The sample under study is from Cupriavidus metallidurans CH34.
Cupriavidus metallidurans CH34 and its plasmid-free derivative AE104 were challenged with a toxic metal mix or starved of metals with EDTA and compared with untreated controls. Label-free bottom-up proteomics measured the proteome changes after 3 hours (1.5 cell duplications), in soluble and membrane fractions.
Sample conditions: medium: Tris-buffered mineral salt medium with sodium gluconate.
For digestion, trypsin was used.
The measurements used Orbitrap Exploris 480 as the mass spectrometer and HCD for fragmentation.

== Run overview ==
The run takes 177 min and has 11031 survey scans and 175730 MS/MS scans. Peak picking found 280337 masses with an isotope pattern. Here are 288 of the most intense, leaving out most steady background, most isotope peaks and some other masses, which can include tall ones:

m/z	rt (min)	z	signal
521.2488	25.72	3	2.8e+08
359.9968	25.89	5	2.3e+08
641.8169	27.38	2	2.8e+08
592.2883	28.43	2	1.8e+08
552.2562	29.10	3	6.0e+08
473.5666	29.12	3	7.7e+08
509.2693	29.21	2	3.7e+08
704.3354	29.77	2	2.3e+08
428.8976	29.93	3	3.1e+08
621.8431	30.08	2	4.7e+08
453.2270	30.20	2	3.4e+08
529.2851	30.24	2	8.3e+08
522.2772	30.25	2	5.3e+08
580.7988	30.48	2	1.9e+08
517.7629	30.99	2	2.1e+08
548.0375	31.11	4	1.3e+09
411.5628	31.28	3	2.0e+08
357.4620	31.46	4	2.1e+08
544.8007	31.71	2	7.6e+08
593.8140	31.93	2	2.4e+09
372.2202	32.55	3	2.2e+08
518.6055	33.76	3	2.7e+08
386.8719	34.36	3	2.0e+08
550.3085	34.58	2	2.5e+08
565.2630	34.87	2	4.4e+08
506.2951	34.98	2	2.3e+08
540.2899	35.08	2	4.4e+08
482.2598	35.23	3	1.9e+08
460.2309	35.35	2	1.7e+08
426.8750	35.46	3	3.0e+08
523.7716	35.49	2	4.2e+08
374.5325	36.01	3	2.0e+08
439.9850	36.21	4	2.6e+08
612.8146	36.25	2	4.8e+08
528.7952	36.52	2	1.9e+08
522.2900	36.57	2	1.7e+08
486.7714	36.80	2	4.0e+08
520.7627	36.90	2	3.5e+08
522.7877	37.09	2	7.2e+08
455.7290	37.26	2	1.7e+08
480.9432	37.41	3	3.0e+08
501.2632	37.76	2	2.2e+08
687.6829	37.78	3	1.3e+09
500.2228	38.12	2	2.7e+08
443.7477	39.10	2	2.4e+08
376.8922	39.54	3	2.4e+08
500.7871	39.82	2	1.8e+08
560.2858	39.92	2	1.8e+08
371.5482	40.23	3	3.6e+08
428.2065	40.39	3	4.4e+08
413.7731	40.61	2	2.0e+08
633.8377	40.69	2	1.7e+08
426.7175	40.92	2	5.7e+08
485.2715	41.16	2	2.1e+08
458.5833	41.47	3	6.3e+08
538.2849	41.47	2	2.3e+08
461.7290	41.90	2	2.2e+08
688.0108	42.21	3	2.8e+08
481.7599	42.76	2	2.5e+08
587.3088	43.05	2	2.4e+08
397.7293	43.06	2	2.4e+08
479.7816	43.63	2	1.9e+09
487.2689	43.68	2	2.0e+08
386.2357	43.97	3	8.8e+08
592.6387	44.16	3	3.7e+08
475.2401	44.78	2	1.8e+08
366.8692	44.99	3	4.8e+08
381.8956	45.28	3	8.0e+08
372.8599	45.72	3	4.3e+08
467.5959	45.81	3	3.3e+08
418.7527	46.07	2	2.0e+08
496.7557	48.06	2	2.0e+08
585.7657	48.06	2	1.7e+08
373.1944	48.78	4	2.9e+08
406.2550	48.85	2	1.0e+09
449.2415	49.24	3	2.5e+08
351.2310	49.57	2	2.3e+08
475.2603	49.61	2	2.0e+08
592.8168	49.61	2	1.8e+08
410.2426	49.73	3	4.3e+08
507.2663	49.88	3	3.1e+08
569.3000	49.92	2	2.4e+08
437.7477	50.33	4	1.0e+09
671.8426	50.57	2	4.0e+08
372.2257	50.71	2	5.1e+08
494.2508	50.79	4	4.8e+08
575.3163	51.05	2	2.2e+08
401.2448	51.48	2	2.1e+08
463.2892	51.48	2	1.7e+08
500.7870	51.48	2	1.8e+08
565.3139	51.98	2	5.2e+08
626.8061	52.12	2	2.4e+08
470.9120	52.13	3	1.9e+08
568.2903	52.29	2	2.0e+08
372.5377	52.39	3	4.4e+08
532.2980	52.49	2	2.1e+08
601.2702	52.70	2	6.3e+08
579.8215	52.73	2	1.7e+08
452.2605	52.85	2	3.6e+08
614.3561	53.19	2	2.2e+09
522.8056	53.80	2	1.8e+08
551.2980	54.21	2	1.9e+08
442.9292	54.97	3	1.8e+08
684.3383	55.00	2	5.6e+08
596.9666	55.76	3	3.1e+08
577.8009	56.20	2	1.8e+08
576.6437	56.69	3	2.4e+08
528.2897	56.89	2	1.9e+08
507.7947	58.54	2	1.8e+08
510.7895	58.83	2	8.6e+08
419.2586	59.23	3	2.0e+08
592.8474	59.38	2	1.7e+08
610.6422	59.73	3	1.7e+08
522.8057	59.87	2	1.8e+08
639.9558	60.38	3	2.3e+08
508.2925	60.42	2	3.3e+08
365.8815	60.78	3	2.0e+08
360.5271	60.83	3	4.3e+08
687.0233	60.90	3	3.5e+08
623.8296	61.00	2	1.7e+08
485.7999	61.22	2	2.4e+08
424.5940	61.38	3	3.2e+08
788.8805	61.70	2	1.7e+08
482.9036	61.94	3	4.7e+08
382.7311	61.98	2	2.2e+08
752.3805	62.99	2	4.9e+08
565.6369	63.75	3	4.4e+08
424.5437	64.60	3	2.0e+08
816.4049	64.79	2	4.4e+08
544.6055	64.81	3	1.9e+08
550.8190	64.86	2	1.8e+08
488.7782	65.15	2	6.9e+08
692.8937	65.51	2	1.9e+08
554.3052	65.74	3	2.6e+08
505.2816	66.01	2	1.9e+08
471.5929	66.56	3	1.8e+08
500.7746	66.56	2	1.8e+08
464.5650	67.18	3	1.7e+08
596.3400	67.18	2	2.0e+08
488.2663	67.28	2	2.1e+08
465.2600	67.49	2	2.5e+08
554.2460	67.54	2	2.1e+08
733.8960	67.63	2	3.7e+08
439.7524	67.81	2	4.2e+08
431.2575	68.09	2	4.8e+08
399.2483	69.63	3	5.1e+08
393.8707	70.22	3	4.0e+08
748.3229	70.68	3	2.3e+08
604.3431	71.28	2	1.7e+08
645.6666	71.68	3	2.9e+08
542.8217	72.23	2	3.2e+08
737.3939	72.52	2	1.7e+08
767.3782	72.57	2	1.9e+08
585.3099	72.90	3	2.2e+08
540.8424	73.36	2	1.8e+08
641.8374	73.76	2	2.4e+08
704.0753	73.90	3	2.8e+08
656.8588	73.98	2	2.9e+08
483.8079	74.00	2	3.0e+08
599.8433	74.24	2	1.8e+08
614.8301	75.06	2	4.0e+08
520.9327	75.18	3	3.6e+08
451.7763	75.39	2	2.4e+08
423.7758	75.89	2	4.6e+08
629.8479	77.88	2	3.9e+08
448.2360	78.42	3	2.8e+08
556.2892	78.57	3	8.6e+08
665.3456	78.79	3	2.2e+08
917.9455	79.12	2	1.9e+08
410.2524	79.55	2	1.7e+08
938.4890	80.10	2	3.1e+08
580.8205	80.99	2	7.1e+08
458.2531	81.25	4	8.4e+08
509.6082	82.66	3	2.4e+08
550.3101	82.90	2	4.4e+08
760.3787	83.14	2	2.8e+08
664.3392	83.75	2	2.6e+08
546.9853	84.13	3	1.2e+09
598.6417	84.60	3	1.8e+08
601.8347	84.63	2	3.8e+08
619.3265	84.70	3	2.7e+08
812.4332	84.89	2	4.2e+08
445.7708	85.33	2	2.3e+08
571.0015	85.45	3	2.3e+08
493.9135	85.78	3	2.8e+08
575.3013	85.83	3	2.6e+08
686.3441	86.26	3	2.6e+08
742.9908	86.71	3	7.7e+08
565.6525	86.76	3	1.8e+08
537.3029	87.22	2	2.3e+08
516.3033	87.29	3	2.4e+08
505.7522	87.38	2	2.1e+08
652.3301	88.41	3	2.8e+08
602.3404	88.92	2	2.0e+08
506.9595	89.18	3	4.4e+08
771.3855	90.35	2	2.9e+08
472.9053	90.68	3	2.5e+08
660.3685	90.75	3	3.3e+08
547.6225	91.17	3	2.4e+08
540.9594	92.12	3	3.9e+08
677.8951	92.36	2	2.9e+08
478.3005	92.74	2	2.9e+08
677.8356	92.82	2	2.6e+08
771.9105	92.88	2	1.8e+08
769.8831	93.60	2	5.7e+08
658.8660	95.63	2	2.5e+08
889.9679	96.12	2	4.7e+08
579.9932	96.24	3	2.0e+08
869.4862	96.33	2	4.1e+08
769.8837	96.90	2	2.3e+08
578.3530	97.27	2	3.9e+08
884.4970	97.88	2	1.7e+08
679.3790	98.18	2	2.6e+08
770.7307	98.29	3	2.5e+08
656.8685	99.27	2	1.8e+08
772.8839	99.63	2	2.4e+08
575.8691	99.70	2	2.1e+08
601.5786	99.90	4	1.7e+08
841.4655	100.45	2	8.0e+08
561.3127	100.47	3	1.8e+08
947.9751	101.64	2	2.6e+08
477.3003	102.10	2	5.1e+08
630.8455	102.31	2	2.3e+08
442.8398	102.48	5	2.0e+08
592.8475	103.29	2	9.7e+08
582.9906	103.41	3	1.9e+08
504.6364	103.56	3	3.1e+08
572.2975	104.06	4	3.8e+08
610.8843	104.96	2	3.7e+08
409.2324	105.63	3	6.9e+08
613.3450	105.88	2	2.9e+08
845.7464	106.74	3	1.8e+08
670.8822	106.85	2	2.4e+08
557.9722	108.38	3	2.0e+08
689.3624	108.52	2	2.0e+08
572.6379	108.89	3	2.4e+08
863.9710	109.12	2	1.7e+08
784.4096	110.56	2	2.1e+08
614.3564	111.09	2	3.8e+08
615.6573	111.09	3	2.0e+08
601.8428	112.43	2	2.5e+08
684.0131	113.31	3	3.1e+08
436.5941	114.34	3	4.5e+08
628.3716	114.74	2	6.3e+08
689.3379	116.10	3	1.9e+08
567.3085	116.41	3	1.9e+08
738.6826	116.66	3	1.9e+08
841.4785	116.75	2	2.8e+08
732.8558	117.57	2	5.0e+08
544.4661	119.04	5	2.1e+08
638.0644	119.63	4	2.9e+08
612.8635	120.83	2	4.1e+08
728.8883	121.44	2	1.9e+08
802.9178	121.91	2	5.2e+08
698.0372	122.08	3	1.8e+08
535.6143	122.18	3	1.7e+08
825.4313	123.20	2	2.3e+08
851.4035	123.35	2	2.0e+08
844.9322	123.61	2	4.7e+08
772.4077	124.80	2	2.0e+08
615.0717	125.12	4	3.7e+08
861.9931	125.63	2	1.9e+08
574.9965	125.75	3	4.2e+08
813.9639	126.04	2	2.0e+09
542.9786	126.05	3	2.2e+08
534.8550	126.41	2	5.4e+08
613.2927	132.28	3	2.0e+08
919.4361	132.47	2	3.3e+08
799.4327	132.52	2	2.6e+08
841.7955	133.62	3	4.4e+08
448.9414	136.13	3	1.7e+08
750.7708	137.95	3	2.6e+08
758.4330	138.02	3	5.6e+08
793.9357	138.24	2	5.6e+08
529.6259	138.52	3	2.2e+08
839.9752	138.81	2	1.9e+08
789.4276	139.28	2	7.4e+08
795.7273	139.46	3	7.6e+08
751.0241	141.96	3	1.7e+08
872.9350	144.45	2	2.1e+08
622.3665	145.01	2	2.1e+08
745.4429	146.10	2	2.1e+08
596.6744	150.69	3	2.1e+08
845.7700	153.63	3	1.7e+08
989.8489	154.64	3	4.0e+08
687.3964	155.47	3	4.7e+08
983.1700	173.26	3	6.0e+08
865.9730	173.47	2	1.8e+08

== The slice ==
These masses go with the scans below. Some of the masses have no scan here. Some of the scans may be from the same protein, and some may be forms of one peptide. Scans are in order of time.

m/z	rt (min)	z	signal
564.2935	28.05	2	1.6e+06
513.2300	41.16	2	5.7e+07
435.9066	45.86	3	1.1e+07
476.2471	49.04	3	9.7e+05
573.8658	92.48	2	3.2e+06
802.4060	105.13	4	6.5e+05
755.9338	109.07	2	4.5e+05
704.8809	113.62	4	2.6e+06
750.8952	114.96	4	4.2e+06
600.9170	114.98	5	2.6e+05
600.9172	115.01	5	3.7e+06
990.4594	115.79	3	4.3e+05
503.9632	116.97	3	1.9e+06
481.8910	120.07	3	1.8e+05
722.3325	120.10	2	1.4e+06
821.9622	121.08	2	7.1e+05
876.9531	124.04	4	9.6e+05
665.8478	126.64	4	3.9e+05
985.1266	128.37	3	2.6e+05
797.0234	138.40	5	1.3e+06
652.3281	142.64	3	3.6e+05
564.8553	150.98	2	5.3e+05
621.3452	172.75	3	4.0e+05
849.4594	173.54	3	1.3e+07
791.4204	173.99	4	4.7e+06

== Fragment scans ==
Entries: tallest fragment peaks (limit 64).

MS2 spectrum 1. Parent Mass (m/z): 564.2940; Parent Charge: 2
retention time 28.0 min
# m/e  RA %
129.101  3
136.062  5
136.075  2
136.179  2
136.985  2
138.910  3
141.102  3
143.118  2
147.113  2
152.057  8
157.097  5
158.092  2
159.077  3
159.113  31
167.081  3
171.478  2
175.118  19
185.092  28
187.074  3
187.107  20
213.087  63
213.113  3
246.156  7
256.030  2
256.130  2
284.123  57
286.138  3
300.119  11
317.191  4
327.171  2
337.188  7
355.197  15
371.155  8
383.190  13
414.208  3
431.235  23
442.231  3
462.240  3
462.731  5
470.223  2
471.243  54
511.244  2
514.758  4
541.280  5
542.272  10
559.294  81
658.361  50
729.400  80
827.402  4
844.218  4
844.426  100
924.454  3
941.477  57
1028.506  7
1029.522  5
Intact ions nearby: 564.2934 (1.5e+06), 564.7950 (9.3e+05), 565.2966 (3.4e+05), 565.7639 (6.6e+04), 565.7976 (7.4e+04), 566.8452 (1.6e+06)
Fragment ions:
m/z 175.118: y1
m/z 246.156: y2
m/z 317.191: y3
m/z 431.235: y4
m/z 559.294: y5
m/z 658.361: y6
m/z 729.400: y7
m/z 844.426: y8
m/z 941.477: y9
m/z 471.243: y9++
m/z 1028.506: y10
m/z 514.758: y10++
m/z 187.107: b2
m/z 470.223: b5
m/z 158.092: y1-NH3
m/z 414.208: y4-NH3
m/z 542.272: y5-NH3
m/z 827.402: y8-NH3
m/z 924.454: y9-NH3
m/z 462.240: y9-H2O++
m/z 462.731: y9-NH3++
m/z 159.113: a2
m/z 442.231: a5
m/z 157.097: int. SP-CO
m/z 167.081: int. SP-H2O
m/z 185.092: int. SP
m/z 213.087: int. PD
m/z 284.123: int. PDA
m/z 286.138: int. DAV
m/z 300.119: int. SPD
m/z 371.155: int. SPDA
m/z 383.190: int. PDAV
Possible sequences:
1) VSPDAVQNAAR 99%
Source protein: Thiamine pyrophosphate(TPP)-requiring enzyme (Rmet_3896, Q1LGG2)

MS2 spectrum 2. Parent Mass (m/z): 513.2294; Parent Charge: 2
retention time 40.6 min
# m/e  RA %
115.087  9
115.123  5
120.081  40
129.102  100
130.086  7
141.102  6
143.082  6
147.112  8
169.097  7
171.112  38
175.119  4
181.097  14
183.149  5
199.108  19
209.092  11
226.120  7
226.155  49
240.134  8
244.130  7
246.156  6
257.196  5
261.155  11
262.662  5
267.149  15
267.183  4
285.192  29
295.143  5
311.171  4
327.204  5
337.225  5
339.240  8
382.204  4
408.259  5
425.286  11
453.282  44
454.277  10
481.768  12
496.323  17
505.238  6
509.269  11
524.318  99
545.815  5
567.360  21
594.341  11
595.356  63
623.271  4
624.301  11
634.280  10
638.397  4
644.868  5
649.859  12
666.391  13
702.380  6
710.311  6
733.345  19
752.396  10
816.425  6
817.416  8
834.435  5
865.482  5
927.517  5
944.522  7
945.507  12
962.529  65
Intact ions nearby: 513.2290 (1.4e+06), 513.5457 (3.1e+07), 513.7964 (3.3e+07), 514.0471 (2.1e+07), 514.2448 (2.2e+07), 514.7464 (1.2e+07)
Fragment ions:
m/z 175.119: y1
m/z 246.156: y2
m/z 623.271: y5
m/z 710.311: y6
m/z 120.081: F immonium
Possible sequences:
1) SDLSFDDAR 90%
Source protein: Acyl-[acyl-carrier-protein]--UDP-N-acetylglucosamine O-acyltransferase (lpxA, Q1LNE6)

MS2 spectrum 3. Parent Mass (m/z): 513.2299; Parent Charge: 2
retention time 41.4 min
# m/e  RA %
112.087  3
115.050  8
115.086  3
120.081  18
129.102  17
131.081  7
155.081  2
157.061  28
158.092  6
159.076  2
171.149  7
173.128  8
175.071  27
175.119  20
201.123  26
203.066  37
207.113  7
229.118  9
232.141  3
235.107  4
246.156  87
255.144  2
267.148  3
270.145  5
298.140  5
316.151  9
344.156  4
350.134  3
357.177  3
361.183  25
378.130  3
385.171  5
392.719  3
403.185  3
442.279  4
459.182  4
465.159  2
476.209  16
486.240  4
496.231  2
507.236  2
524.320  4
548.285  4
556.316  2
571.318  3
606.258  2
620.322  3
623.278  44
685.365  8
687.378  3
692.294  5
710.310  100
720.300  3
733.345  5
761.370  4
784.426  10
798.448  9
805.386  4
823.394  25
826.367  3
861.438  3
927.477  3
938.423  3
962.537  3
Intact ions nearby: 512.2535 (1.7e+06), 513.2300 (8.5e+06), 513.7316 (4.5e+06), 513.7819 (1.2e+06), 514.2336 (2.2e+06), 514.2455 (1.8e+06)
Same precursor as scan 2. Recurring here: that scan's y1, y2, y5 and y6.
Fragment ions:
m/z 175.119: y1
m/z 246.156: y2
m/z 361.183: y3
m/z 476.209: y4
m/z 623.278: y5
m/z 710.310: y6
m/z 823.394: y7
m/z 938.423: y8
m/z 203.066: b2
m/z 316.151: b3
m/z 403.185: b4
m/z 158.092: y1-NH3
m/z 344.156: y3-NH3
m/z 459.182: y4-NH3
m/z 692.294: y6-H2O
m/z 805.386: y7-H2O
m/z 298.140: b3-H2O
m/z 385.171: b4-H2O
m/z 175.071: a2
m/z 173.128: int. LS-CO
m/z 201.123: int. LS
m/z 207.113: int. SF-CO
m/z 235.107: int. SF
m/z 350.134: int. SFD
m/z 378.130: int. FDD
m/z 465.159: int. SFDD
m/z 112.087: R-NH3 immonium
m/z 120.081: F immonium
Possible sequences:
1) SDLSFDDAR 99%
Source protein: Acyl-[acyl-carrier-protein]--UDP-N-acetylglucosamine O-acyltransferase (lpxA, Q1LNE6)
Another precursor seems to contribute: VEINEVAPR, 2+, precursor 513.78. Ions: b2 229.118, y4 442.279, y5 571.318, y6 685.365, y7 798.448

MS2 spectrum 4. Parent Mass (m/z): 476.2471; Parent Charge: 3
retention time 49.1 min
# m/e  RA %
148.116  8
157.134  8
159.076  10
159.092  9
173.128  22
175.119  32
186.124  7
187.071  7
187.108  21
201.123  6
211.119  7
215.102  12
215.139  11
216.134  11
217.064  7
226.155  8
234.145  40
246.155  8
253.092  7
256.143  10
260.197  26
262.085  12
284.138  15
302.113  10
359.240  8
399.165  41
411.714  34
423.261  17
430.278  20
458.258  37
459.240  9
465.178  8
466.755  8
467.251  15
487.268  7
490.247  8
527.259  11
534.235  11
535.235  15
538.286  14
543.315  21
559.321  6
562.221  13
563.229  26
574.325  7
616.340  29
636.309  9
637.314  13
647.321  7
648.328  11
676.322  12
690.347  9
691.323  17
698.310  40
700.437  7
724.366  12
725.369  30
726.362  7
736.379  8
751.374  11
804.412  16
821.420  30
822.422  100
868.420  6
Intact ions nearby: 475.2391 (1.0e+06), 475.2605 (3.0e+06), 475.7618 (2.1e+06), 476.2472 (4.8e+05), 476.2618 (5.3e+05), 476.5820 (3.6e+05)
Fragment ions:
m/z 175.119: y1
m/z 246.155: y2
m/z 359.240: y3
m/z 430.278: y4
m/z 559.321: y5
m/z 616.340: y6
m/z 698.310: b6
m/z 868.420: b8
m/z 211.119: b2-NH3
Possible sequences:
1) ARPEEDLGEALAR 99%
Source protein: Thiamine pyrophosphate(TPP)-requiring enzyme (Rmet_3896, Q1LGG2)

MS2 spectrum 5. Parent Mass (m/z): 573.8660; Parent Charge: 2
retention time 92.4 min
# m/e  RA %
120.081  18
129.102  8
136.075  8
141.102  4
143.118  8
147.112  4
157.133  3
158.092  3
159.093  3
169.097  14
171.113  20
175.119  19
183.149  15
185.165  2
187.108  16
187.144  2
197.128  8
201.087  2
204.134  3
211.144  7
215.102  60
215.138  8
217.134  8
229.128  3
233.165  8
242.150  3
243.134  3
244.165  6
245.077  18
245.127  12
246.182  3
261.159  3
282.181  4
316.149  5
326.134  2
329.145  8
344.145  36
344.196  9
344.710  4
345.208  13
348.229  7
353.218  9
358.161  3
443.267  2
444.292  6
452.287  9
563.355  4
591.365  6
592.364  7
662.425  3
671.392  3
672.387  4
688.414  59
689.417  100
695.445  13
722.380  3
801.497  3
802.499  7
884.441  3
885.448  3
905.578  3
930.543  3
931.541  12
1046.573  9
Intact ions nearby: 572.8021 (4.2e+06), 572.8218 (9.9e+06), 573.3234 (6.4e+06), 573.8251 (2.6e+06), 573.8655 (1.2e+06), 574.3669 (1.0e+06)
Fragment ions:
m/z 147.112: y1
m/z 244.165: y2
m/z 695.445: y7
m/z 348.229: y7++
m/z 905.578: y9
m/z 171.113: b2
m/z 242.150: b3
m/z 452.287: b5
m/z 129.102: y1-H2O
m/z 143.118: a2
Possible sequences:
1) VAAPLPALAVPK 90%
Source protein: Thiamine pyrophosphate(TPP)-requiring enzyme (Rmet_3896, Q1LGG2)
Another precursor seems to contribute: VDEIPFVVAR, 2+, precursor 572.82. Ions: y1 175.119, b2 215.102, b3 344.145, y4 444.292, y5 591.365, y6 688.414, y7 801.497, y8 930.543

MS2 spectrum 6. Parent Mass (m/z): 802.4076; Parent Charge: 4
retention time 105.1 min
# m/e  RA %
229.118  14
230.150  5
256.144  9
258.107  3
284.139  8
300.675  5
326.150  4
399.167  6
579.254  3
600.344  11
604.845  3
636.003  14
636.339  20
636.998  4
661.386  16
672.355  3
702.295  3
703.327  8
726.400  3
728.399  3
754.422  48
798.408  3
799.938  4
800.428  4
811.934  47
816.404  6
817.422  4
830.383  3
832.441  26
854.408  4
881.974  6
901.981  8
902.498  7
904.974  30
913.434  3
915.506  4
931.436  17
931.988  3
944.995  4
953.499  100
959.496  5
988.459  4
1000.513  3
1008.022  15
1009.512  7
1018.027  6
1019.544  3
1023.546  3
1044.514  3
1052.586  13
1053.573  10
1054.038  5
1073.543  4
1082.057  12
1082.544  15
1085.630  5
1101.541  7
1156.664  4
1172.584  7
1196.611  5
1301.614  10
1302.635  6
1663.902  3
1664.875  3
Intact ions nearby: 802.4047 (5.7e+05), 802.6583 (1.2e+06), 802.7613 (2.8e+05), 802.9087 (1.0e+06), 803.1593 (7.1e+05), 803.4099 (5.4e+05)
Fragment ions:
m/z 600.344: y6
m/z 300.675: y6++
m/z 728.399: y8
m/z 1052.586: y12
m/z 604.845: y13++
m/z 661.386: y14++
m/z 754.422: y16++
m/z 811.934: y17++
m/z 904.974: y18++
m/z 953.499: y19++
m/z 636.003: y19+++
m/z 1018.027: y20++
m/z 1082.057: y22++
m/z 230.150: b2
m/z 703.327: b7
m/z 816.404: b8
m/z 931.436: b9
m/z 1044.514: b10
m/z 1101.541: b11
m/z 1172.584: b12
m/z 1301.614: b13
m/z 944.995: y19-NH3++
m/z 1009.512: y20-NH3++
m/z 1073.543: y22-NH3++
m/z 798.408: b8-H2O
m/z 913.434: b9-H2O
m/z 229.118: int. LD
m/z 256.144: int. PW-CO
m/z 258.107: int. GAE
m/z 284.139: int. PW
m/z 399.167: int. PWD
m/z 636.339: y19+++ iso1
Possible sequences:
1) TKEGDTALDLGAEPWDGELRPVGAGAPTGGLR 99%
Source protein: Uncharacterized protein (Rmet_5428, Q1LC39)

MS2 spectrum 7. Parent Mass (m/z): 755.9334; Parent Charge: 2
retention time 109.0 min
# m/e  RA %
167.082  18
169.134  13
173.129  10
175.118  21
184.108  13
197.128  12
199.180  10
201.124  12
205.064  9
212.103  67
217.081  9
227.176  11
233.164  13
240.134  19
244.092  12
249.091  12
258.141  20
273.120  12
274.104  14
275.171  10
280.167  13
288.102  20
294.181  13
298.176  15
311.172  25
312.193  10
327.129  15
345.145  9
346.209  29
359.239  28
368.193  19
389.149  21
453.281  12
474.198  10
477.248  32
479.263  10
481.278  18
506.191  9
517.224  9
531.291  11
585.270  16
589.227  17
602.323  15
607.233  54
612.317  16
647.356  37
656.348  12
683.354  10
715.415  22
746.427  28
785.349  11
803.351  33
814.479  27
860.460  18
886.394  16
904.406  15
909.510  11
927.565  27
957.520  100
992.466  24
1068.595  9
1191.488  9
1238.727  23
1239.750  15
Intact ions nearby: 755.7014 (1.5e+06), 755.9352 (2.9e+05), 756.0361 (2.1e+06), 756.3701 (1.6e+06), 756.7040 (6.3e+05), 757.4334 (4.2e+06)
Fragment ions:
m/z 175.118: y1
m/z 359.239: y3
m/z 531.291: y5
m/z 602.323: y6
m/z 715.415: y7
m/z 814.479: y8
m/z 927.565: y9
m/z 1238.727: y12
m/z 273.120: b3
Possible sequences:
1) SGQPTLIVLAGN(+0.98)ALR 98%
Source protein: Thiamine pyrophosphate(TPP)-requiring enzyme (Rmet_3896, Q1LGG2)

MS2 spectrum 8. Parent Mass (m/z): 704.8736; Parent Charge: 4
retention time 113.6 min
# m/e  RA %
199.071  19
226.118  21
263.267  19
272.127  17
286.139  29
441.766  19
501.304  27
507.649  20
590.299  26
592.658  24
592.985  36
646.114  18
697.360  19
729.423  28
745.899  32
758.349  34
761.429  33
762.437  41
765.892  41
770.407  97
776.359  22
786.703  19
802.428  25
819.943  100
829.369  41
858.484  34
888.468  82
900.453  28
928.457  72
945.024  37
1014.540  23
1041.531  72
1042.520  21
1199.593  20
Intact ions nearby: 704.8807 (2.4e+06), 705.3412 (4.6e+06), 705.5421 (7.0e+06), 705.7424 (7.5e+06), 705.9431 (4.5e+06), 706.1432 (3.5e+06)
Fragment ions:
m/z 729.423: y7
m/z 1199.593: y11
m/z 770.407: y14++
m/z 819.943: y15++
m/z 888.468: y16++
m/z 592.658: y16+++
m/z 945.024: y17++
m/z 758.349: b6
m/z 829.369: b7
m/z 928.457: b8
m/z 1041.531: b9
m/z 900.453: a8
m/z 286.139: int. DAV
Possible sequences:
1) RPYPEDAVIHVLARPEEDLGEALAR 90%
Source protein: Thiamine pyrophosphate(TPP)-requiring enzyme (Rmet_3896, Q1LGG2)

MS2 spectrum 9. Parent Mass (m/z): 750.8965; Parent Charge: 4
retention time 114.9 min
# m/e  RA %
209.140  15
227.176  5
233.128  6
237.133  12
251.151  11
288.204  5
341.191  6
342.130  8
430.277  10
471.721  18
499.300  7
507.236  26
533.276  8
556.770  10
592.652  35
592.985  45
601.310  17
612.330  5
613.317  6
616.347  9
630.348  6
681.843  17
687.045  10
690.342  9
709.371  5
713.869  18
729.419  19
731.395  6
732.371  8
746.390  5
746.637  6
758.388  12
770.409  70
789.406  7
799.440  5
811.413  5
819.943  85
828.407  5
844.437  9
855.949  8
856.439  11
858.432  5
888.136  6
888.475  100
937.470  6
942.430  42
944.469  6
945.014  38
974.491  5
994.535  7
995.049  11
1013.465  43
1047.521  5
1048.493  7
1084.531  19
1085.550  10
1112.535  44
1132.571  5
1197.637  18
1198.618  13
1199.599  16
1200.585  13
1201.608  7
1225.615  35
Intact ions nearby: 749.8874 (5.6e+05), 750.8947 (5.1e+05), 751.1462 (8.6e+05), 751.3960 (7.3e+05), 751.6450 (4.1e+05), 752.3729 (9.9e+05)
Compared with scan 8, the neutral mass is about 184.09 Da heavier. The peaks in common include scan 8's y7, y11, y14++, y15++, y16++, y16+++ and y17++. Moved by the same mass: scan 8's b6 to 942.430 (b8 here), b7 to 1013.465 (b9 here), b8 to 1112.535 (b10 here), b9 to 1225.615 (b11 here).
Fragment ions:
m/z 430.277: y4
m/z 616.347: y6
m/z 729.419: y7
m/z 844.437: y8
m/z 1199.599: y11
m/z 713.869: y13++
m/z 770.409: y14++
m/z 819.943: y15++
m/z 888.475: y16++
m/z 592.652: y16+++
m/z 945.014: y17++
m/z 630.348: y17+++
m/z 994.535: y18++
m/z 687.045: y19+++
m/z 341.191: b3
m/z 601.310: b5
m/z 942.430: b8
m/z 471.721: b8++
m/z 1013.465: b9
m/z 507.236: b9++
m/z 1112.535: b10
m/z 556.770: b10++
m/z 1225.615: b11
m/z 613.317: b11++
m/z 681.843: b12++
m/z 1084.531: y10-H2O
m/z 746.390: prec-H2O++++
m/z 746.637: prec-NH3++++
m/z 209.140: int. HV-CO
m/z 237.133: int. HV
m/z 251.151: int. IH
m/z 342.130: int. PED
m/z 592.985: y16+++ iso1
Possible sequences:
1) SPRPYPEDAVIHVLARPEEDLGEALAR 99%
Source protein: Thiamine pyrophosphate(TPP)-requiring enzyme (Rmet_3896, Q1LGG2)

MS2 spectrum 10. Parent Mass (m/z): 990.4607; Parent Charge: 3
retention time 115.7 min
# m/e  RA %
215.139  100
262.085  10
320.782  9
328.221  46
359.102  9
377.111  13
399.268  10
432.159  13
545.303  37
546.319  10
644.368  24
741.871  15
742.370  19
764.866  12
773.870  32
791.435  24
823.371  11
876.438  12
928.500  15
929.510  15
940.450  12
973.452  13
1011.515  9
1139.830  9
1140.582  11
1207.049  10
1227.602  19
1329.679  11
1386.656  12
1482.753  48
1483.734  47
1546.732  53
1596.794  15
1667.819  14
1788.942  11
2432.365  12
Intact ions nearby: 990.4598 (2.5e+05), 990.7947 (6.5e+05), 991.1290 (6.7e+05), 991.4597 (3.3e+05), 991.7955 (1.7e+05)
Fragment ions:
m/z 545.303: y5
m/z 644.368: y6
m/z 791.435: y7
m/z 928.500: y8
m/z 1546.732: y14
m/z 773.870: y14++
m/z 215.139: b2
m/z 328.221: b3
m/z 1140.582: y10-CH4SO
m/z 741.871: y14-CH4SO++
m/z 764.866: y14-H2O++
m/z 1667.819: y16-CH4SO
m/z 262.085: int. TC(+57.02)
m/z 359.102: int. DTC(+57.02)-H2O
m/z 377.111: int. DTC(+57.02)
m/z 742.370: y14-CH4SO++ iso1
m/z 929.510: y8 iso1
Possible sequences:
1) TLLAC(+57.02)GVDTC(+57.02)FANPGTSEM(+15.99)HFVAALDR 90%
Source protein: Thiamine pyrophosphate(TPP)-requiring enzyme (Rmet_3896, Q1LGG2)

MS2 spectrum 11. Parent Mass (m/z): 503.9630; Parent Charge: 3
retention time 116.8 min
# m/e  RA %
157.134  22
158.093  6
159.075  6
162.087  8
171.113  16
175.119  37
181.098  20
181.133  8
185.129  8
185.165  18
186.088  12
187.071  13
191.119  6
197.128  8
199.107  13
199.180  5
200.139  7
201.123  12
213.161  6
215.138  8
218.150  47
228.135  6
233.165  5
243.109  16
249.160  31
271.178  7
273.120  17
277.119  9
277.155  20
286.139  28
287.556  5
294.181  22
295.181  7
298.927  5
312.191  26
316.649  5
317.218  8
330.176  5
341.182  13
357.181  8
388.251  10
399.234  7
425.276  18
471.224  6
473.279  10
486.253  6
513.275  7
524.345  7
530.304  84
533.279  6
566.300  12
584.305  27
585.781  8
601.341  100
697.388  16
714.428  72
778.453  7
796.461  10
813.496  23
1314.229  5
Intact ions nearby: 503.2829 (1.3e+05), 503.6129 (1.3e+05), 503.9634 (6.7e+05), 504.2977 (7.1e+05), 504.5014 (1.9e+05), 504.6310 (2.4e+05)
Against scan 7, this peptide measures about 0.99 Da lighter. The peaks in common include that scan's b3 and y1. Moved by the same mass: scan 7's y5 to 530.304, y6 to 601.341, y7 to 714.428, y8 to 813.496.
Fragment ions:
m/z 175.119: y1
m/z 473.279: y4
m/z 530.304: y5
m/z 601.341: y6
m/z 714.428: y7
m/z 813.496: y8
m/z 273.120: b3
m/z 471.224: b5
m/z 584.305: b6
m/z 697.388: b7
m/z 796.461: b8
m/z 158.093: y1-NH3
m/z 271.178: y2-NH3
m/z 513.275: y5-NH3
m/z 566.300: b6-H2O
m/z 778.453: b8-H2O
m/z 157.134: int. LA-CO
m/z 171.113: int. PT-CO
m/z 181.098: int. PT-H2O
m/z 185.129: int. LA
m/z 185.165: int. IV-CO
m/z 186.088: int. GQ
m/z 197.128: int. TL-H2O
m/z 199.107: int. PT
m/z 213.161: int. IV
m/z 215.138: int. TL
m/z 243.109: int. AGN
m/z 294.181: int. PTL-H2O
m/z 312.191: int. PTL
m/z 425.276: int. PTLI
m/z 524.345: int. PTLIV
Possible sequences:
1) SGQPTLIVLAGNALR 99%
Source protein: Thiamine pyrophosphate(TPP)-requiring enzyme (Rmet_3896, Q1LGG2)

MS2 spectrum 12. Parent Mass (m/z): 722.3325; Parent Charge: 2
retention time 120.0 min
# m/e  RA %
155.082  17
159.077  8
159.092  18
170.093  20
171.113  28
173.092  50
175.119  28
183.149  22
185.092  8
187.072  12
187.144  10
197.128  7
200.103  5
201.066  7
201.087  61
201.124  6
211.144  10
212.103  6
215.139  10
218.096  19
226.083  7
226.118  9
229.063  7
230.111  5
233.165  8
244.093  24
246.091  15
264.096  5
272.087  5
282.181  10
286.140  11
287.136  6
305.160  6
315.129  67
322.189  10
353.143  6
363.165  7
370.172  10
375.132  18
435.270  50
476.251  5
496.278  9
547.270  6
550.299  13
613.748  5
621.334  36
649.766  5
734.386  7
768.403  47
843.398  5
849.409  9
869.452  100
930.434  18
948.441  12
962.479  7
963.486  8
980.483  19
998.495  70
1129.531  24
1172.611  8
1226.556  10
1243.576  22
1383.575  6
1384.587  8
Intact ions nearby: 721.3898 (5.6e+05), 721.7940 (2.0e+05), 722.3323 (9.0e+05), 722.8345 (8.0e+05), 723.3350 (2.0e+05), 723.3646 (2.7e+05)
Fragment ions:
m/z 175.119: y1
m/z 322.189: y2
m/z 435.270: y3
m/z 550.299: y4
m/z 621.334: y5
m/z 768.403: y6
m/z 869.452: y7
m/z 998.495: y8
m/z 1129.531: y9
m/z 1243.576: y10
m/z 201.087: b2
m/z 315.129: b3
m/z 305.160: y2-NH3
m/z 980.483: y8-H2O
m/z 1226.556: y10-NH3
m/z 173.092: a2
m/z 287.136: a3
m/z 159.077: int. AD-CO
m/z 187.072: int. AD
m/z 218.096: int. NM-CO
m/z 226.083: int. EN-H2O
m/z 244.093: int. EN
m/z 246.091: int. NM
m/z 375.132: int. ENM
Possible sequences:
1) AENMETFADLFR 99%
Source protein: Thiamine pyrophosphate(TPP)-requiring enzyme (Rmet_3896, Q1LGG2)

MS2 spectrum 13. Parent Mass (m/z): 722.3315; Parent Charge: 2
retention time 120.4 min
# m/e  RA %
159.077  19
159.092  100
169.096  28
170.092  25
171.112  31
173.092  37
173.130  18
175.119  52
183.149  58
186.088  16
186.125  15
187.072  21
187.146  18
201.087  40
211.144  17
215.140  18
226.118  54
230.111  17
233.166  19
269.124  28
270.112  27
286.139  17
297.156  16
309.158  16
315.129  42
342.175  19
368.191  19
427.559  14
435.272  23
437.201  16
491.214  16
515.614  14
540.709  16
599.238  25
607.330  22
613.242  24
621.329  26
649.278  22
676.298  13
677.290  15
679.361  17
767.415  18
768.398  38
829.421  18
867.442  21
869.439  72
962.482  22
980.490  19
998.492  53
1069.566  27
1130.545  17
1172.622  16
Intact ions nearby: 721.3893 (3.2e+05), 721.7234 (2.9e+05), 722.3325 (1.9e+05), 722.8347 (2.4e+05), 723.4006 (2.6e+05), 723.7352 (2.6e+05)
Same precursor as scan 12 and at about the same time. The peaks in common include scan 12's b2, b3, y1, y3, y5, y6, y7 and y8.
Fragment ions:
m/z 175.119: y1
m/z 435.272: y3
m/z 621.329: y5
m/z 768.398: y6
m/z 869.439: y7
m/z 998.492: y8
m/z 201.087: b2
m/z 315.129: b3
m/z 980.490: y8-H2O
m/z 173.092: a2
Possible sequences:
1) AENMETFADLFR 99%
Source protein: Thiamine pyrophosphate(TPP)-requiring enzyme (Rmet_3896, Q1LGG2)

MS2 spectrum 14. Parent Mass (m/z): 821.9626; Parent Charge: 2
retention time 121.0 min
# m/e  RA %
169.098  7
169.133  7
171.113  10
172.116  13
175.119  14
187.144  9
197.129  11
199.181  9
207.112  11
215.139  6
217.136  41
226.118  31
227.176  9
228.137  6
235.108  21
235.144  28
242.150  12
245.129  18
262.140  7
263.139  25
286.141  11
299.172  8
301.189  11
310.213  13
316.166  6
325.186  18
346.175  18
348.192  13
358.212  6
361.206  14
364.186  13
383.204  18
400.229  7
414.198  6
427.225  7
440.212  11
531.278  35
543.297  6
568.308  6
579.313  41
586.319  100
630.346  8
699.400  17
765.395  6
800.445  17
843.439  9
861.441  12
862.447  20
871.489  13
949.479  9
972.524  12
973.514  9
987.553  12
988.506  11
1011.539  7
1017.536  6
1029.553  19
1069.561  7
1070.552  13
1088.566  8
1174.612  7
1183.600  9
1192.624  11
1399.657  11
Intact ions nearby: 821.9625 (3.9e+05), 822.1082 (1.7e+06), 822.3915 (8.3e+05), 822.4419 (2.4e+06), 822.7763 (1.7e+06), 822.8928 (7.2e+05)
Fragment ions:
m/z 301.189: y3
m/z 543.297: y6
m/z 1069.561: y12
m/z 235.108: b2
m/z 348.192: b3
m/z 207.112: a2
Possible sequences:
1) YAILLGELAGVGANPGK 90%
Source protein: Thiamine pyrophosphate(TPP)-requiring enzyme (Rmet_3896, Q1LGG2)
Another precursor seems to contribute: VYTIGGAQAVGALAYGTATLPQVDK, 3+, precursor 822.11. Ions: y2 262.140, b2 263.139, y3 361.206, b3 364.186, y5 586.319, y8 871.489, b11 1017.536, y11 1192.624

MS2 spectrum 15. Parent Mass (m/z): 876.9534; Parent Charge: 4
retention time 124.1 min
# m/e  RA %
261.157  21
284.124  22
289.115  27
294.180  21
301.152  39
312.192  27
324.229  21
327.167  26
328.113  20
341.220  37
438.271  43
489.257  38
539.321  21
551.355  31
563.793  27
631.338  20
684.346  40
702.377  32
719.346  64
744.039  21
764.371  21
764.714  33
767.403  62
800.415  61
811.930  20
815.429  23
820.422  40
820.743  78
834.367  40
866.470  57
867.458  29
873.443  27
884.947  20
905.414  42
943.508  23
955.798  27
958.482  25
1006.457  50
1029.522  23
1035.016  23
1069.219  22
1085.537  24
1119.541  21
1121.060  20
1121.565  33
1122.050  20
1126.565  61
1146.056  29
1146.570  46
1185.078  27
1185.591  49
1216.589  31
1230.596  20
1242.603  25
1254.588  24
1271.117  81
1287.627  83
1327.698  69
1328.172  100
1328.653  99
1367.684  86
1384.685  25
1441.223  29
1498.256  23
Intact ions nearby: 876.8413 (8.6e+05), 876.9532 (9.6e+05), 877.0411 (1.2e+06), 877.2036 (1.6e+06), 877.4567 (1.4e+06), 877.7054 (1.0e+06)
Fragment ions:
m/z 489.257: y4
m/z 719.346: y6
m/z 834.367: y7
m/z 905.414: y8
m/z 1006.457: y9
m/z 1119.541: y10
m/z 1216.589: y11
m/z 1287.627: y12
m/z 884.947: y16++
m/z 1035.016: y18++
m/z 1085.537: y19++
m/z 1121.060: y20++
m/z 1185.078: y21++
m/z 1242.603: y22++
m/z 1271.117: y23++
m/z 1441.223: y26++
m/z 301.152: b3
m/z 867.458: b24+++
m/z 284.124: b3-NH3
m/z 1327.698: b25-NH3++
m/z 294.180: int. TPI-H2O
m/z 312.192: int. TPI
m/z 324.229: int. PII
m/z 327.167: int. QTP
m/z 341.220: int. IIN
m/z 438.271: int. PIIN
m/z 551.355: int. PIINI
m/z 1121.565: y20++ iso1
Possible sequences:
1) AQTPIINIIGDQATYHRPLDAPLTADTEGWAR 99%
Source protein: Thiamine pyrophosphate(TPP)-requiring enzyme (Rmet_3896, Q1LGG2)

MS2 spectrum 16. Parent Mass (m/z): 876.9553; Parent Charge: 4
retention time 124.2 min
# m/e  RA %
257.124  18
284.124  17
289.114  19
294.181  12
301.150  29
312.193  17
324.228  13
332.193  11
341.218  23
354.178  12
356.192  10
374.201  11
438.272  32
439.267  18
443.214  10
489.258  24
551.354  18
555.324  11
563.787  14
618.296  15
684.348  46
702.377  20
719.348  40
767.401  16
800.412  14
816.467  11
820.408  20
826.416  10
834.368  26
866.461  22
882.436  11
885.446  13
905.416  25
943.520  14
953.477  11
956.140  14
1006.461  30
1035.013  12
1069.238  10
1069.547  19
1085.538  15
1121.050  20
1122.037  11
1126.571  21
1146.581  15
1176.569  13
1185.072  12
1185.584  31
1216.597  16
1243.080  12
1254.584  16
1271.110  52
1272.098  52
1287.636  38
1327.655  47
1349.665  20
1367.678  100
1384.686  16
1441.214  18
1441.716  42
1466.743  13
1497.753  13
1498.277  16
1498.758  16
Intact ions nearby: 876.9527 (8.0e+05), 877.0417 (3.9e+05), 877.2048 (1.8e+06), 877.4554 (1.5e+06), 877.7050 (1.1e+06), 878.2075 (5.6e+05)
The same precursor as scan 15 and at about the same time. Recurring here: scan 15's y9, y11, y12, y18++, y19++, y20++, y23++ and y26++.
Fragment ions:
m/z 489.258: y4
m/z 618.296: y5
m/z 719.348: y6
m/z 834.368: y7
m/z 905.416: y8
m/z 1006.461: y9
m/z 1216.597: y11
m/z 1287.636: y12
m/z 953.477: y17++
m/z 1035.013: y18++
m/z 1085.538: y19++
m/z 1121.050: y20++
m/z 1271.110: y23++
m/z 1327.655: y24++
m/z 885.446: y24+++
m/z 1441.214: y26++
m/z 1497.753: y27++
m/z 301.150: b3
m/z 1176.569: y21-NH3++
m/z 284.124: b3-NH3
m/z 294.181: int. TPI-H2O
m/z 312.193: int. TPI
m/z 324.228: int. PII
m/z 341.218: int. IIN
m/z 438.272: int. PIIN
m/z 551.354: int. PIINI
m/z 1441.716: y26++ iso1
Possible sequences:
1) AQTPIINIIGDQATYHRPLDAPLTADTEGWAR 99%
Source protein: Thiamine pyrophosphate(TPP)-requiring enzyme (Rmet_3896, Q1LGG2)

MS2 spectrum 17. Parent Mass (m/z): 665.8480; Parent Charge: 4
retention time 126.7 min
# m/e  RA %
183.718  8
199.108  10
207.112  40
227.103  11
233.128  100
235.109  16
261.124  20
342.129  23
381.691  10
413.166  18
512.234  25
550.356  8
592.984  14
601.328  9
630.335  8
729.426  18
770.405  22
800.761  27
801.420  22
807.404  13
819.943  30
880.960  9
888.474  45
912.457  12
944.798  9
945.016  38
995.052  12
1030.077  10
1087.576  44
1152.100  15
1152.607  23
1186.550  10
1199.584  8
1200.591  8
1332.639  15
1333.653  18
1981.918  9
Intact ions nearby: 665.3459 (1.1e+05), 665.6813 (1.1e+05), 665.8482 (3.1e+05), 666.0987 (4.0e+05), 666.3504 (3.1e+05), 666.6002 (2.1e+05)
Compared with scan 8, the neutral mass is about 156.10 Da lighter. Shared peaks include that scan's y7, y11, y14++, y15++, y16++ and y17++.
Fragment ions:
m/z 729.426: y7
m/z 1199.584: y11
m/z 770.405: y14++
m/z 819.943: y15++
m/z 888.474: y16++
m/z 945.016: y17++
m/z 630.335: y17+++
m/z 1030.077: y19++
m/z 1087.576: y20++
m/z 1152.100: y21++
m/z 800.761: y22+++
m/z 261.124: b2
m/z 233.128: a2
m/z 199.108: int. PE-CO
m/z 227.103: int. PE
m/z 342.129: int. PED
m/z 413.166: int. PEDA
m/z 512.234: int. PEDAV
m/z 1152.607: y21++ iso1
m/z 1200.591: y11 iso1
Possible sequences:
1) PYPEDAVIHVLARPEEDLGEALAR 90%
Source protein: Thiamine pyrophosphate(TPP)-requiring enzyme (Rmet_3896, Q1LGG2)

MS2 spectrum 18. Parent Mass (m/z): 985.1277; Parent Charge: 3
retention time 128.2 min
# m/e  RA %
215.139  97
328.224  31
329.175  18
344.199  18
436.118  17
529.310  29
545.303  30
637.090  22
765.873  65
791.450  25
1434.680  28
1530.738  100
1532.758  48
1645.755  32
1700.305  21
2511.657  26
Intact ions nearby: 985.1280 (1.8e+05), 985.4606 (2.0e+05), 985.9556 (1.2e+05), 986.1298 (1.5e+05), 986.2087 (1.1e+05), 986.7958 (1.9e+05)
Compared with scan 10, the neutral mass is about 16.00 Da lighter. Recurring here: that scan's b2, b3 and y5. Moved by the same mass, divided by the ion's charge: scan 10's y14 to 1530.738, y14++ to 765.873.
Fragment ions:
m/z 545.303: y5
m/z 1530.738: y14
m/z 765.873: y14++
m/z 215.139: b2
m/z 328.224: b3
Possible sequences:
1) TLLAC(+57.02)GVDTC(+57.02)FANPGTSEMHFVAALDR 60%
Source protein: Thiamine pyrophosphate(TPP)-requiring enzyme (Rmet_3896, Q1LGG2), if the peptide is right

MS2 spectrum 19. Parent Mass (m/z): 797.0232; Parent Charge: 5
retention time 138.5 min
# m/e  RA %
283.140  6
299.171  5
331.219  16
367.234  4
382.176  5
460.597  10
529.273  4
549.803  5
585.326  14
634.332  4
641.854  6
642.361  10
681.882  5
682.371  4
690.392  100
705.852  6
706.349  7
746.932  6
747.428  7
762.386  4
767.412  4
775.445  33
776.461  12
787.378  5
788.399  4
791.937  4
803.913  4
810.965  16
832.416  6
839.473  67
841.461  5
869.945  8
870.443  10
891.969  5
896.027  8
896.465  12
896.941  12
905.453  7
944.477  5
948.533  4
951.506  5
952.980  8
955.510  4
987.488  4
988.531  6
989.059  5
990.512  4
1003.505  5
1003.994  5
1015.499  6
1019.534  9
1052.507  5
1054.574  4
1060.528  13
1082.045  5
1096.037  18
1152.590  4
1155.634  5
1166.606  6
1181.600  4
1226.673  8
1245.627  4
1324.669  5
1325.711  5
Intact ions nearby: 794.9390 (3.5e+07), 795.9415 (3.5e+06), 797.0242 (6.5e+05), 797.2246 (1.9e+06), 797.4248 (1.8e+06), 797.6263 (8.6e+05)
Fragment ions:
m/z 331.219: y2
m/z 549.803: y11++
m/z 585.326: y12++
m/z 641.854: y13++
m/z 690.392: y14++
m/z 460.597: y14+++
m/z 746.932: y15++
m/z 775.445: y16++
m/z 810.965: y17++
m/z 839.473: y18++
m/z 896.027: y19++
m/z 382.176: b3
m/z 944.477: b9
m/z 1015.499: b10
m/z 832.416: b15++
m/z 952.980: b17++
m/z 1003.505: b18++
m/z 1060.528: b20++
m/z 1096.037: b21++
m/z 1152.590: b22++
m/z 681.882: y14-NH3++
m/z 299.171: int. GGAI
m/z 747.428: y15++ iso1
Possible sequences:
1) AFYPGTVHAAPHDWLQLTGGAIGAGLPLATGAAIAAPDRR 90%
Source protein: Thiamine pyrophosphate(TPP)-requiring enzyme (Rmet_3896, Q1LGG2)

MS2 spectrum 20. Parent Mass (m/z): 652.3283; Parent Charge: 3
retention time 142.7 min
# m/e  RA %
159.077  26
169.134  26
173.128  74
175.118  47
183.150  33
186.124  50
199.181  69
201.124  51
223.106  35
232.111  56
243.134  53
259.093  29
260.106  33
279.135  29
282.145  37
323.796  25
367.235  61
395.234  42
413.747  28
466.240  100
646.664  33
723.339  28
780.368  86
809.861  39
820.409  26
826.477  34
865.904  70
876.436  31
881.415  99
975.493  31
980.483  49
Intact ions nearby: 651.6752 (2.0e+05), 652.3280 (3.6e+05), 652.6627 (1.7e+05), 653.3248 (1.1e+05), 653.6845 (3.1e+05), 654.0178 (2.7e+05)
Fragment ions:
m/z 175.118: y1
m/z 466.240: y4
m/z 723.339: y7
m/z 780.368: y8
m/z 881.415: y9
m/z 980.483: y10
m/z 260.106: b2
m/z 876.436: b8
m/z 975.493: b9
m/z 232.111: a2
m/z 159.077: int. TG
m/z 173.128: int. VT-CO
m/z 201.124: int. VT
Possible sequences:
1) C(+57.02)VLGLFEGVVTGAADGYAR 90%
Source protein: Thiamine pyrophosphate(TPP)-requiring enzyme (Rmet_3896, Q1LGG2)

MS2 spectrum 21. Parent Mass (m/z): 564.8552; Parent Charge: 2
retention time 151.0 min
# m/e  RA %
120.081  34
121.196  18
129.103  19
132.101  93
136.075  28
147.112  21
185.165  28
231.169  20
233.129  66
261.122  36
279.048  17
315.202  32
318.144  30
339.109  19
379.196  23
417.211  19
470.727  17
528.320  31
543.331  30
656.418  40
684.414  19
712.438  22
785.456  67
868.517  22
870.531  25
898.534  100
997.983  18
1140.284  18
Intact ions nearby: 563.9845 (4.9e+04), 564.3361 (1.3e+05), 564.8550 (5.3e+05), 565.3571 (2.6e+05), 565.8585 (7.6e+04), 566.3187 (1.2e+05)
Fragment ions:
m/z 132.101: y1
m/z 231.169: y2
m/z 543.331: b5
m/z 656.418: b6
m/z 785.456: b7
m/z 898.534: b8
m/z 120.081: F immonium
Possible sequences:
1) KGPFLIELVI 99%
Source protein: Thiamine pyrophosphate(TPP)-requiring enzyme (Rmet_3896, Q1LGG2)

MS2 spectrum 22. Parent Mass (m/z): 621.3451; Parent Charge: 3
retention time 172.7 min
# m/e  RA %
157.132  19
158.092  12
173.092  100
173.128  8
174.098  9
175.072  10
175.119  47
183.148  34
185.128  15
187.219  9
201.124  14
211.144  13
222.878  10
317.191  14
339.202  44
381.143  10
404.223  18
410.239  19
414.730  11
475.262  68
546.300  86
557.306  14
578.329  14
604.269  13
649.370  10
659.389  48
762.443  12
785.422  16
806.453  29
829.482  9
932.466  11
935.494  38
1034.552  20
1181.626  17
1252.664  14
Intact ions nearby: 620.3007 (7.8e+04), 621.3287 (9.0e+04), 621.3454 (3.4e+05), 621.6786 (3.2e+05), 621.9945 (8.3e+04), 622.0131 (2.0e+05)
Fragment ions:
m/z 175.119: y1
m/z 404.223: y3
m/z 475.262: y4
m/z 546.300: y5
m/z 659.389: y6
m/z 806.453: y7
m/z 935.494: y8
m/z 1034.552: y9
m/z 1181.626: y10
m/z 1252.664: y11
m/z 173.092: b2
m/z 158.092: y1-NH3
m/z 157.132: int. LA-CO
m/z 183.148: int. PL-CO
m/z 185.128: int. LA
m/z 211.144: int. PL
m/z 339.202: int. PLQ
m/z 410.239: int. PLQA
m/z 557.306: int. PLQAF
Possible sequences:
1) TAVPLQAFVEFLAATQR 99%
Source protein: Acyl-[acyl-carrier-protein]--UDP-N-acetylglucosamine O-acyltransferase (lpxA, Q1LNE6)

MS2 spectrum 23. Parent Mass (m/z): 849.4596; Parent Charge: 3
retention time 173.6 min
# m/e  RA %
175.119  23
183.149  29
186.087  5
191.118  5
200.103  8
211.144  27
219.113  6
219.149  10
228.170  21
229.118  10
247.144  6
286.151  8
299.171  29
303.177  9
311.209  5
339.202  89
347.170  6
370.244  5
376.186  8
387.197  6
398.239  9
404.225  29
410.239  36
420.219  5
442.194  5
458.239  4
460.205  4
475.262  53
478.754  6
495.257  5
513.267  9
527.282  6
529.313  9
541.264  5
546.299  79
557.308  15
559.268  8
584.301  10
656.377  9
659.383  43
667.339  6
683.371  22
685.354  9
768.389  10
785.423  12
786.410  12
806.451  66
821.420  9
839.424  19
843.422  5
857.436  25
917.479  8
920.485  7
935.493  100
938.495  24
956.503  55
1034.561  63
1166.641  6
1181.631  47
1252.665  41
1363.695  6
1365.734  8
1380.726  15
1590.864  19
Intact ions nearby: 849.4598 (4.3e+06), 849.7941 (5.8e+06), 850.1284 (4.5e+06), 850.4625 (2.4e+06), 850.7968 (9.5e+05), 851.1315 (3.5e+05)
Against scan 22, this peptide measures about 684.34 Da heavier. Recurring here: that scan's y4, y5, y6, y7, y8, y9, y10 and y11. Moved by the same mass: that scan's b2 to 857.436 (b9 here).
Fragment ions:
m/z 175.119: y1
m/z 303.177: y2
m/z 404.225: y3
m/z 475.262: y4
m/z 546.299: y5
m/z 659.383: y6
m/z 806.451: y7
m/z 935.493: y8
m/z 1034.561: y9
m/z 1181.631: y10
m/z 1252.665: y11
m/z 1380.726: y12
m/z 1590.864: y14
m/z 299.171: b3
m/z 398.239: b4
m/z 513.267: b5
m/z 584.301: b6
m/z 685.354: b7
m/z 857.436: b9
m/z 956.503: b10
m/z 1166.641: b12
m/z 1365.734: b14
m/z 286.151: y2-NH3
m/z 387.197: y3-NH3
m/z 458.239: y4-NH3
m/z 917.479: y8-H2O
m/z 1363.695: y12-NH3
m/z 495.257: b5-H2O
m/z 667.339: b7-H2O
m/z 768.389: b8-H2O
m/z 839.424: b9-H2O
m/z 938.495: b10-H2O
m/z 370.244: a4
m/z 183.149: int. PL-CO
m/z 186.087: int. GQ
m/z 191.118: int. AF-CO
m/z 200.103: int. QA
m/z 211.144: int. PL
m/z 219.113: int. AF
m/z 219.149: int. FV-CO
m/z 229.118: int. VE
m/z 247.144: int. FV
m/z 339.202: int. PLQ
m/z 347.170: int. QAF
m/z 376.186: int. FVE
m/z 410.239: int. PLQA
m/z 557.308: int. PLQAF
m/z 656.377: int. PLQAFV
Possible sequences:
1) LGQVDATTAVPLQAFVEFLAATQR 99%
Source protein: Acyl-[acyl-carrier-protein]--UDP-N-acetylglucosamine O-acyltransferase (lpxA, Q1LNE6)

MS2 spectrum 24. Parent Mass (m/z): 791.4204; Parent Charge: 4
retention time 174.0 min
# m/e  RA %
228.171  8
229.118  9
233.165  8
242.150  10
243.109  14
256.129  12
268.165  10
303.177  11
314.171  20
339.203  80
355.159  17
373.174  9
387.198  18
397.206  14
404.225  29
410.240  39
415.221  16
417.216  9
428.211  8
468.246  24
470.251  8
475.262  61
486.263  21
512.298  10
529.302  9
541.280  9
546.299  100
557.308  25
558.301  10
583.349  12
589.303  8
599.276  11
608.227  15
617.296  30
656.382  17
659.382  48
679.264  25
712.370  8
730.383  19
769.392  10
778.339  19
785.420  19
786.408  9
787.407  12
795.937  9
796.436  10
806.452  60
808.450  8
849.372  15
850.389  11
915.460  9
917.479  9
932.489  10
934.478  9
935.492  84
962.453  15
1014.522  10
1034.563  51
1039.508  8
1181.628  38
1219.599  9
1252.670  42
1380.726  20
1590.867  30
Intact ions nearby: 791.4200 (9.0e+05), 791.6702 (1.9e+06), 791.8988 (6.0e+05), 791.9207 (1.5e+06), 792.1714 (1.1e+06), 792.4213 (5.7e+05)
Relative to scan 23, the neutral mass is about 616.30 Da heavier. The peaks in common include that scan's y6, y7, y8, y9, y10, y11, y12 and y14. Shifted by that mass: that scan's b3 to 915.460 (b9 here), b4 to 1014.522 (b10 here).
Fragment ions:
m/z 303.177: y2
m/z 404.225: y3
m/z 475.262: y4
m/z 546.299: y5
m/z 659.382: y6
m/z 806.452: y7
m/z 935.492: y8
m/z 468.246: y8++
m/z 1034.563: y9
m/z 1181.628: y10
m/z 1252.670: y11
m/z 1380.726: y12
m/z 1590.867: y14
m/z 795.937: y14++
m/z 314.171: b3
m/z 415.221: b4
m/z 617.296: b6
m/z 730.383: b7
m/z 787.407: b8
m/z 915.460: b9
m/z 1014.522: b10
m/z 387.198: y3-NH3
m/z 917.479: y8-H2O
m/z 397.206: b4-H2O
m/z 712.370: b7-H2O
m/z 769.392: b8-H2O
m/z 589.303: a6
m/z 229.118: int. VE
m/z 242.150: int. LQ
m/z 268.165: int. AVP
m/z 339.203: int. PLQ
m/z 410.240: int. PLQA
m/z 417.216: int. ITAM
m/z 557.308: int. PLQAF
m/z 796.436: y14++ iso1
Possible sequences:
1) AEITAMLGQVDATTAVPLQAFVEFLAATQR 99%
Source protein: Acyl-[acyl-carrier-protein]--UDP-N-acetylglucosamine O-acyltransferase (lpxA, Q1LNE6)

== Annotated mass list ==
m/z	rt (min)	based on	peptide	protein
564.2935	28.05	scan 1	VSPDAVQNAAR	Thiamine pyrophosphate(TPP)-requiring enzyme (Q1LGG2)
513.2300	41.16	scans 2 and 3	SDLSFDDAR	lpxA
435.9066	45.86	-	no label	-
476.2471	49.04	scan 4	ARPEEDLGEALAR	Thiamine pyrophosphate(TPP)-requiring enzyme (Q1LGG2)
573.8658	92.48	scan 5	VAAPLPALAVPK	Thiamine pyrophosphate(TPP)-requiring enzyme (Q1LGG2)
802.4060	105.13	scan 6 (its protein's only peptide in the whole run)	TKEGDTALDLGAEPWDGELRPVGAGAPTGGLR	Uncharacterized protein (Q1LC39) (rests on one peptide)
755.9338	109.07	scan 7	SGQPTLIVLAGN(+0.98)ALR	Thiamine pyrophosphate(TPP)-requiring enzyme (Q1LGG2)
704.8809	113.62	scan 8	RPYPEDAVIHVLARPEEDLGEALAR	Thiamine pyrophosphate(TPP)-requiring enzyme (Q1LGG2)
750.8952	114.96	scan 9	SPRPYPEDAVIHVLARPEEDLGEALAR	Thiamine pyrophosphate(TPP)-requiring enzyme (Q1LGG2)
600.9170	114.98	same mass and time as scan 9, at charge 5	SPRPYPEDAVIHVLARPEEDLGEALAR	Thiamine pyrophosphate(TPP)-requiring enzyme (Q1LGG2)
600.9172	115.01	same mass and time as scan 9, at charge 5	SPRPYPEDAVIHVLARPEEDLGEALAR	Thiamine pyrophosphate(TPP)-requiring enzyme (Q1LGG2)
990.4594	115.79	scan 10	TLLAC(+57.02)GVDTC(+57.02)FANPGTSEM(+15.99)HFVAALDR	Thiamine pyrophosphate(TPP)-requiring enzyme (Q1LGG2)
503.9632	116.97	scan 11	SGQPTLIVLAGNALR	Thiamine pyrophosphate(TPP)-requiring enzyme (Q1LGG2)
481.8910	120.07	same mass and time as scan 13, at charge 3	AENMETFADLFR	Thiamine pyrophosphate(TPP)-requiring enzyme (Q1LGG2)
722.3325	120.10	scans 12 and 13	AENMETFADLFR	Thiamine pyrophosphate(TPP)-requiring enzyme (Q1LGG2)
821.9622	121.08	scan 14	YAILLGELAGVGANPGK	Thiamine pyrophosphate(TPP)-requiring enzyme (Q1LGG2)
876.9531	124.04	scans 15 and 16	AQTPIINIIGDQATYHRPLDAPLTADTEGWAR	Thiamine pyrophosphate(TPP)-requiring enzyme (Q1LGG2)
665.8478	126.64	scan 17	PYPEDAVIHVLARPEEDLGEALAR	Thiamine pyrophosphate(TPP)-requiring enzyme (Q1LGG2)
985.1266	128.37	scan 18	TLLAC(+57.02)GVDTC(+57.02)FANPGTSEMHFVAALDR (uncertain)	Thiamine pyrophosphate(TPP)-requiring enzyme (Q1LGG2), if the peptide is right
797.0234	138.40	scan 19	AFYPGTVHAAPHDWLQLTGGAIGAGLPLATGAAIAAPDRR	Thiamine pyrophosphate(TPP)-requiring enzyme (Q1LGG2)
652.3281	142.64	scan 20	C(+57.02)VLGLFEGVVTGAADGYAR	Thiamine pyrophosphate(TPP)-requiring enzyme (Q1LGG2)
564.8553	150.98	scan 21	KGPFLIELVI	Thiamine pyrophosphate(TPP)-requiring enzyme (Q1LGG2)
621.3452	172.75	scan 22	TAVPLQAFVEFLAATQR	lpxA
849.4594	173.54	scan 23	LGQVDATTAVPLQAFVEFLAATQR	lpxA
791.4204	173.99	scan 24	AEITAMLGQVDATTAVPLQAFVEFLAATQR	lpxA

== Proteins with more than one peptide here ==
- Scans 1, 4, 5, 7, 8, 9, 10, 11, 12, 13, 14, 15, 16, 17, 19, 20 and 21: 14 peptides of Thiamine pyrophosphate(TPP)-requiring enzyme (Rmet_3896, Q1LGG2). These scans cover residues 10-36, 42-60, 89-120, 170-192, 196-210, 284-310, 366-405, 442-458, 487-498 and 504-513 of its 513 residues. Scan 18 may belong here too.
- Scans 2, 3, 22, 23 and 24: 4 peptides of Acyl-[acyl-carrier-protein]--UDP-N-acetylglucosamine O-acyltransferase (lpxA, Q1LNE6). These scans cover residues 225-263 of its 267 residues.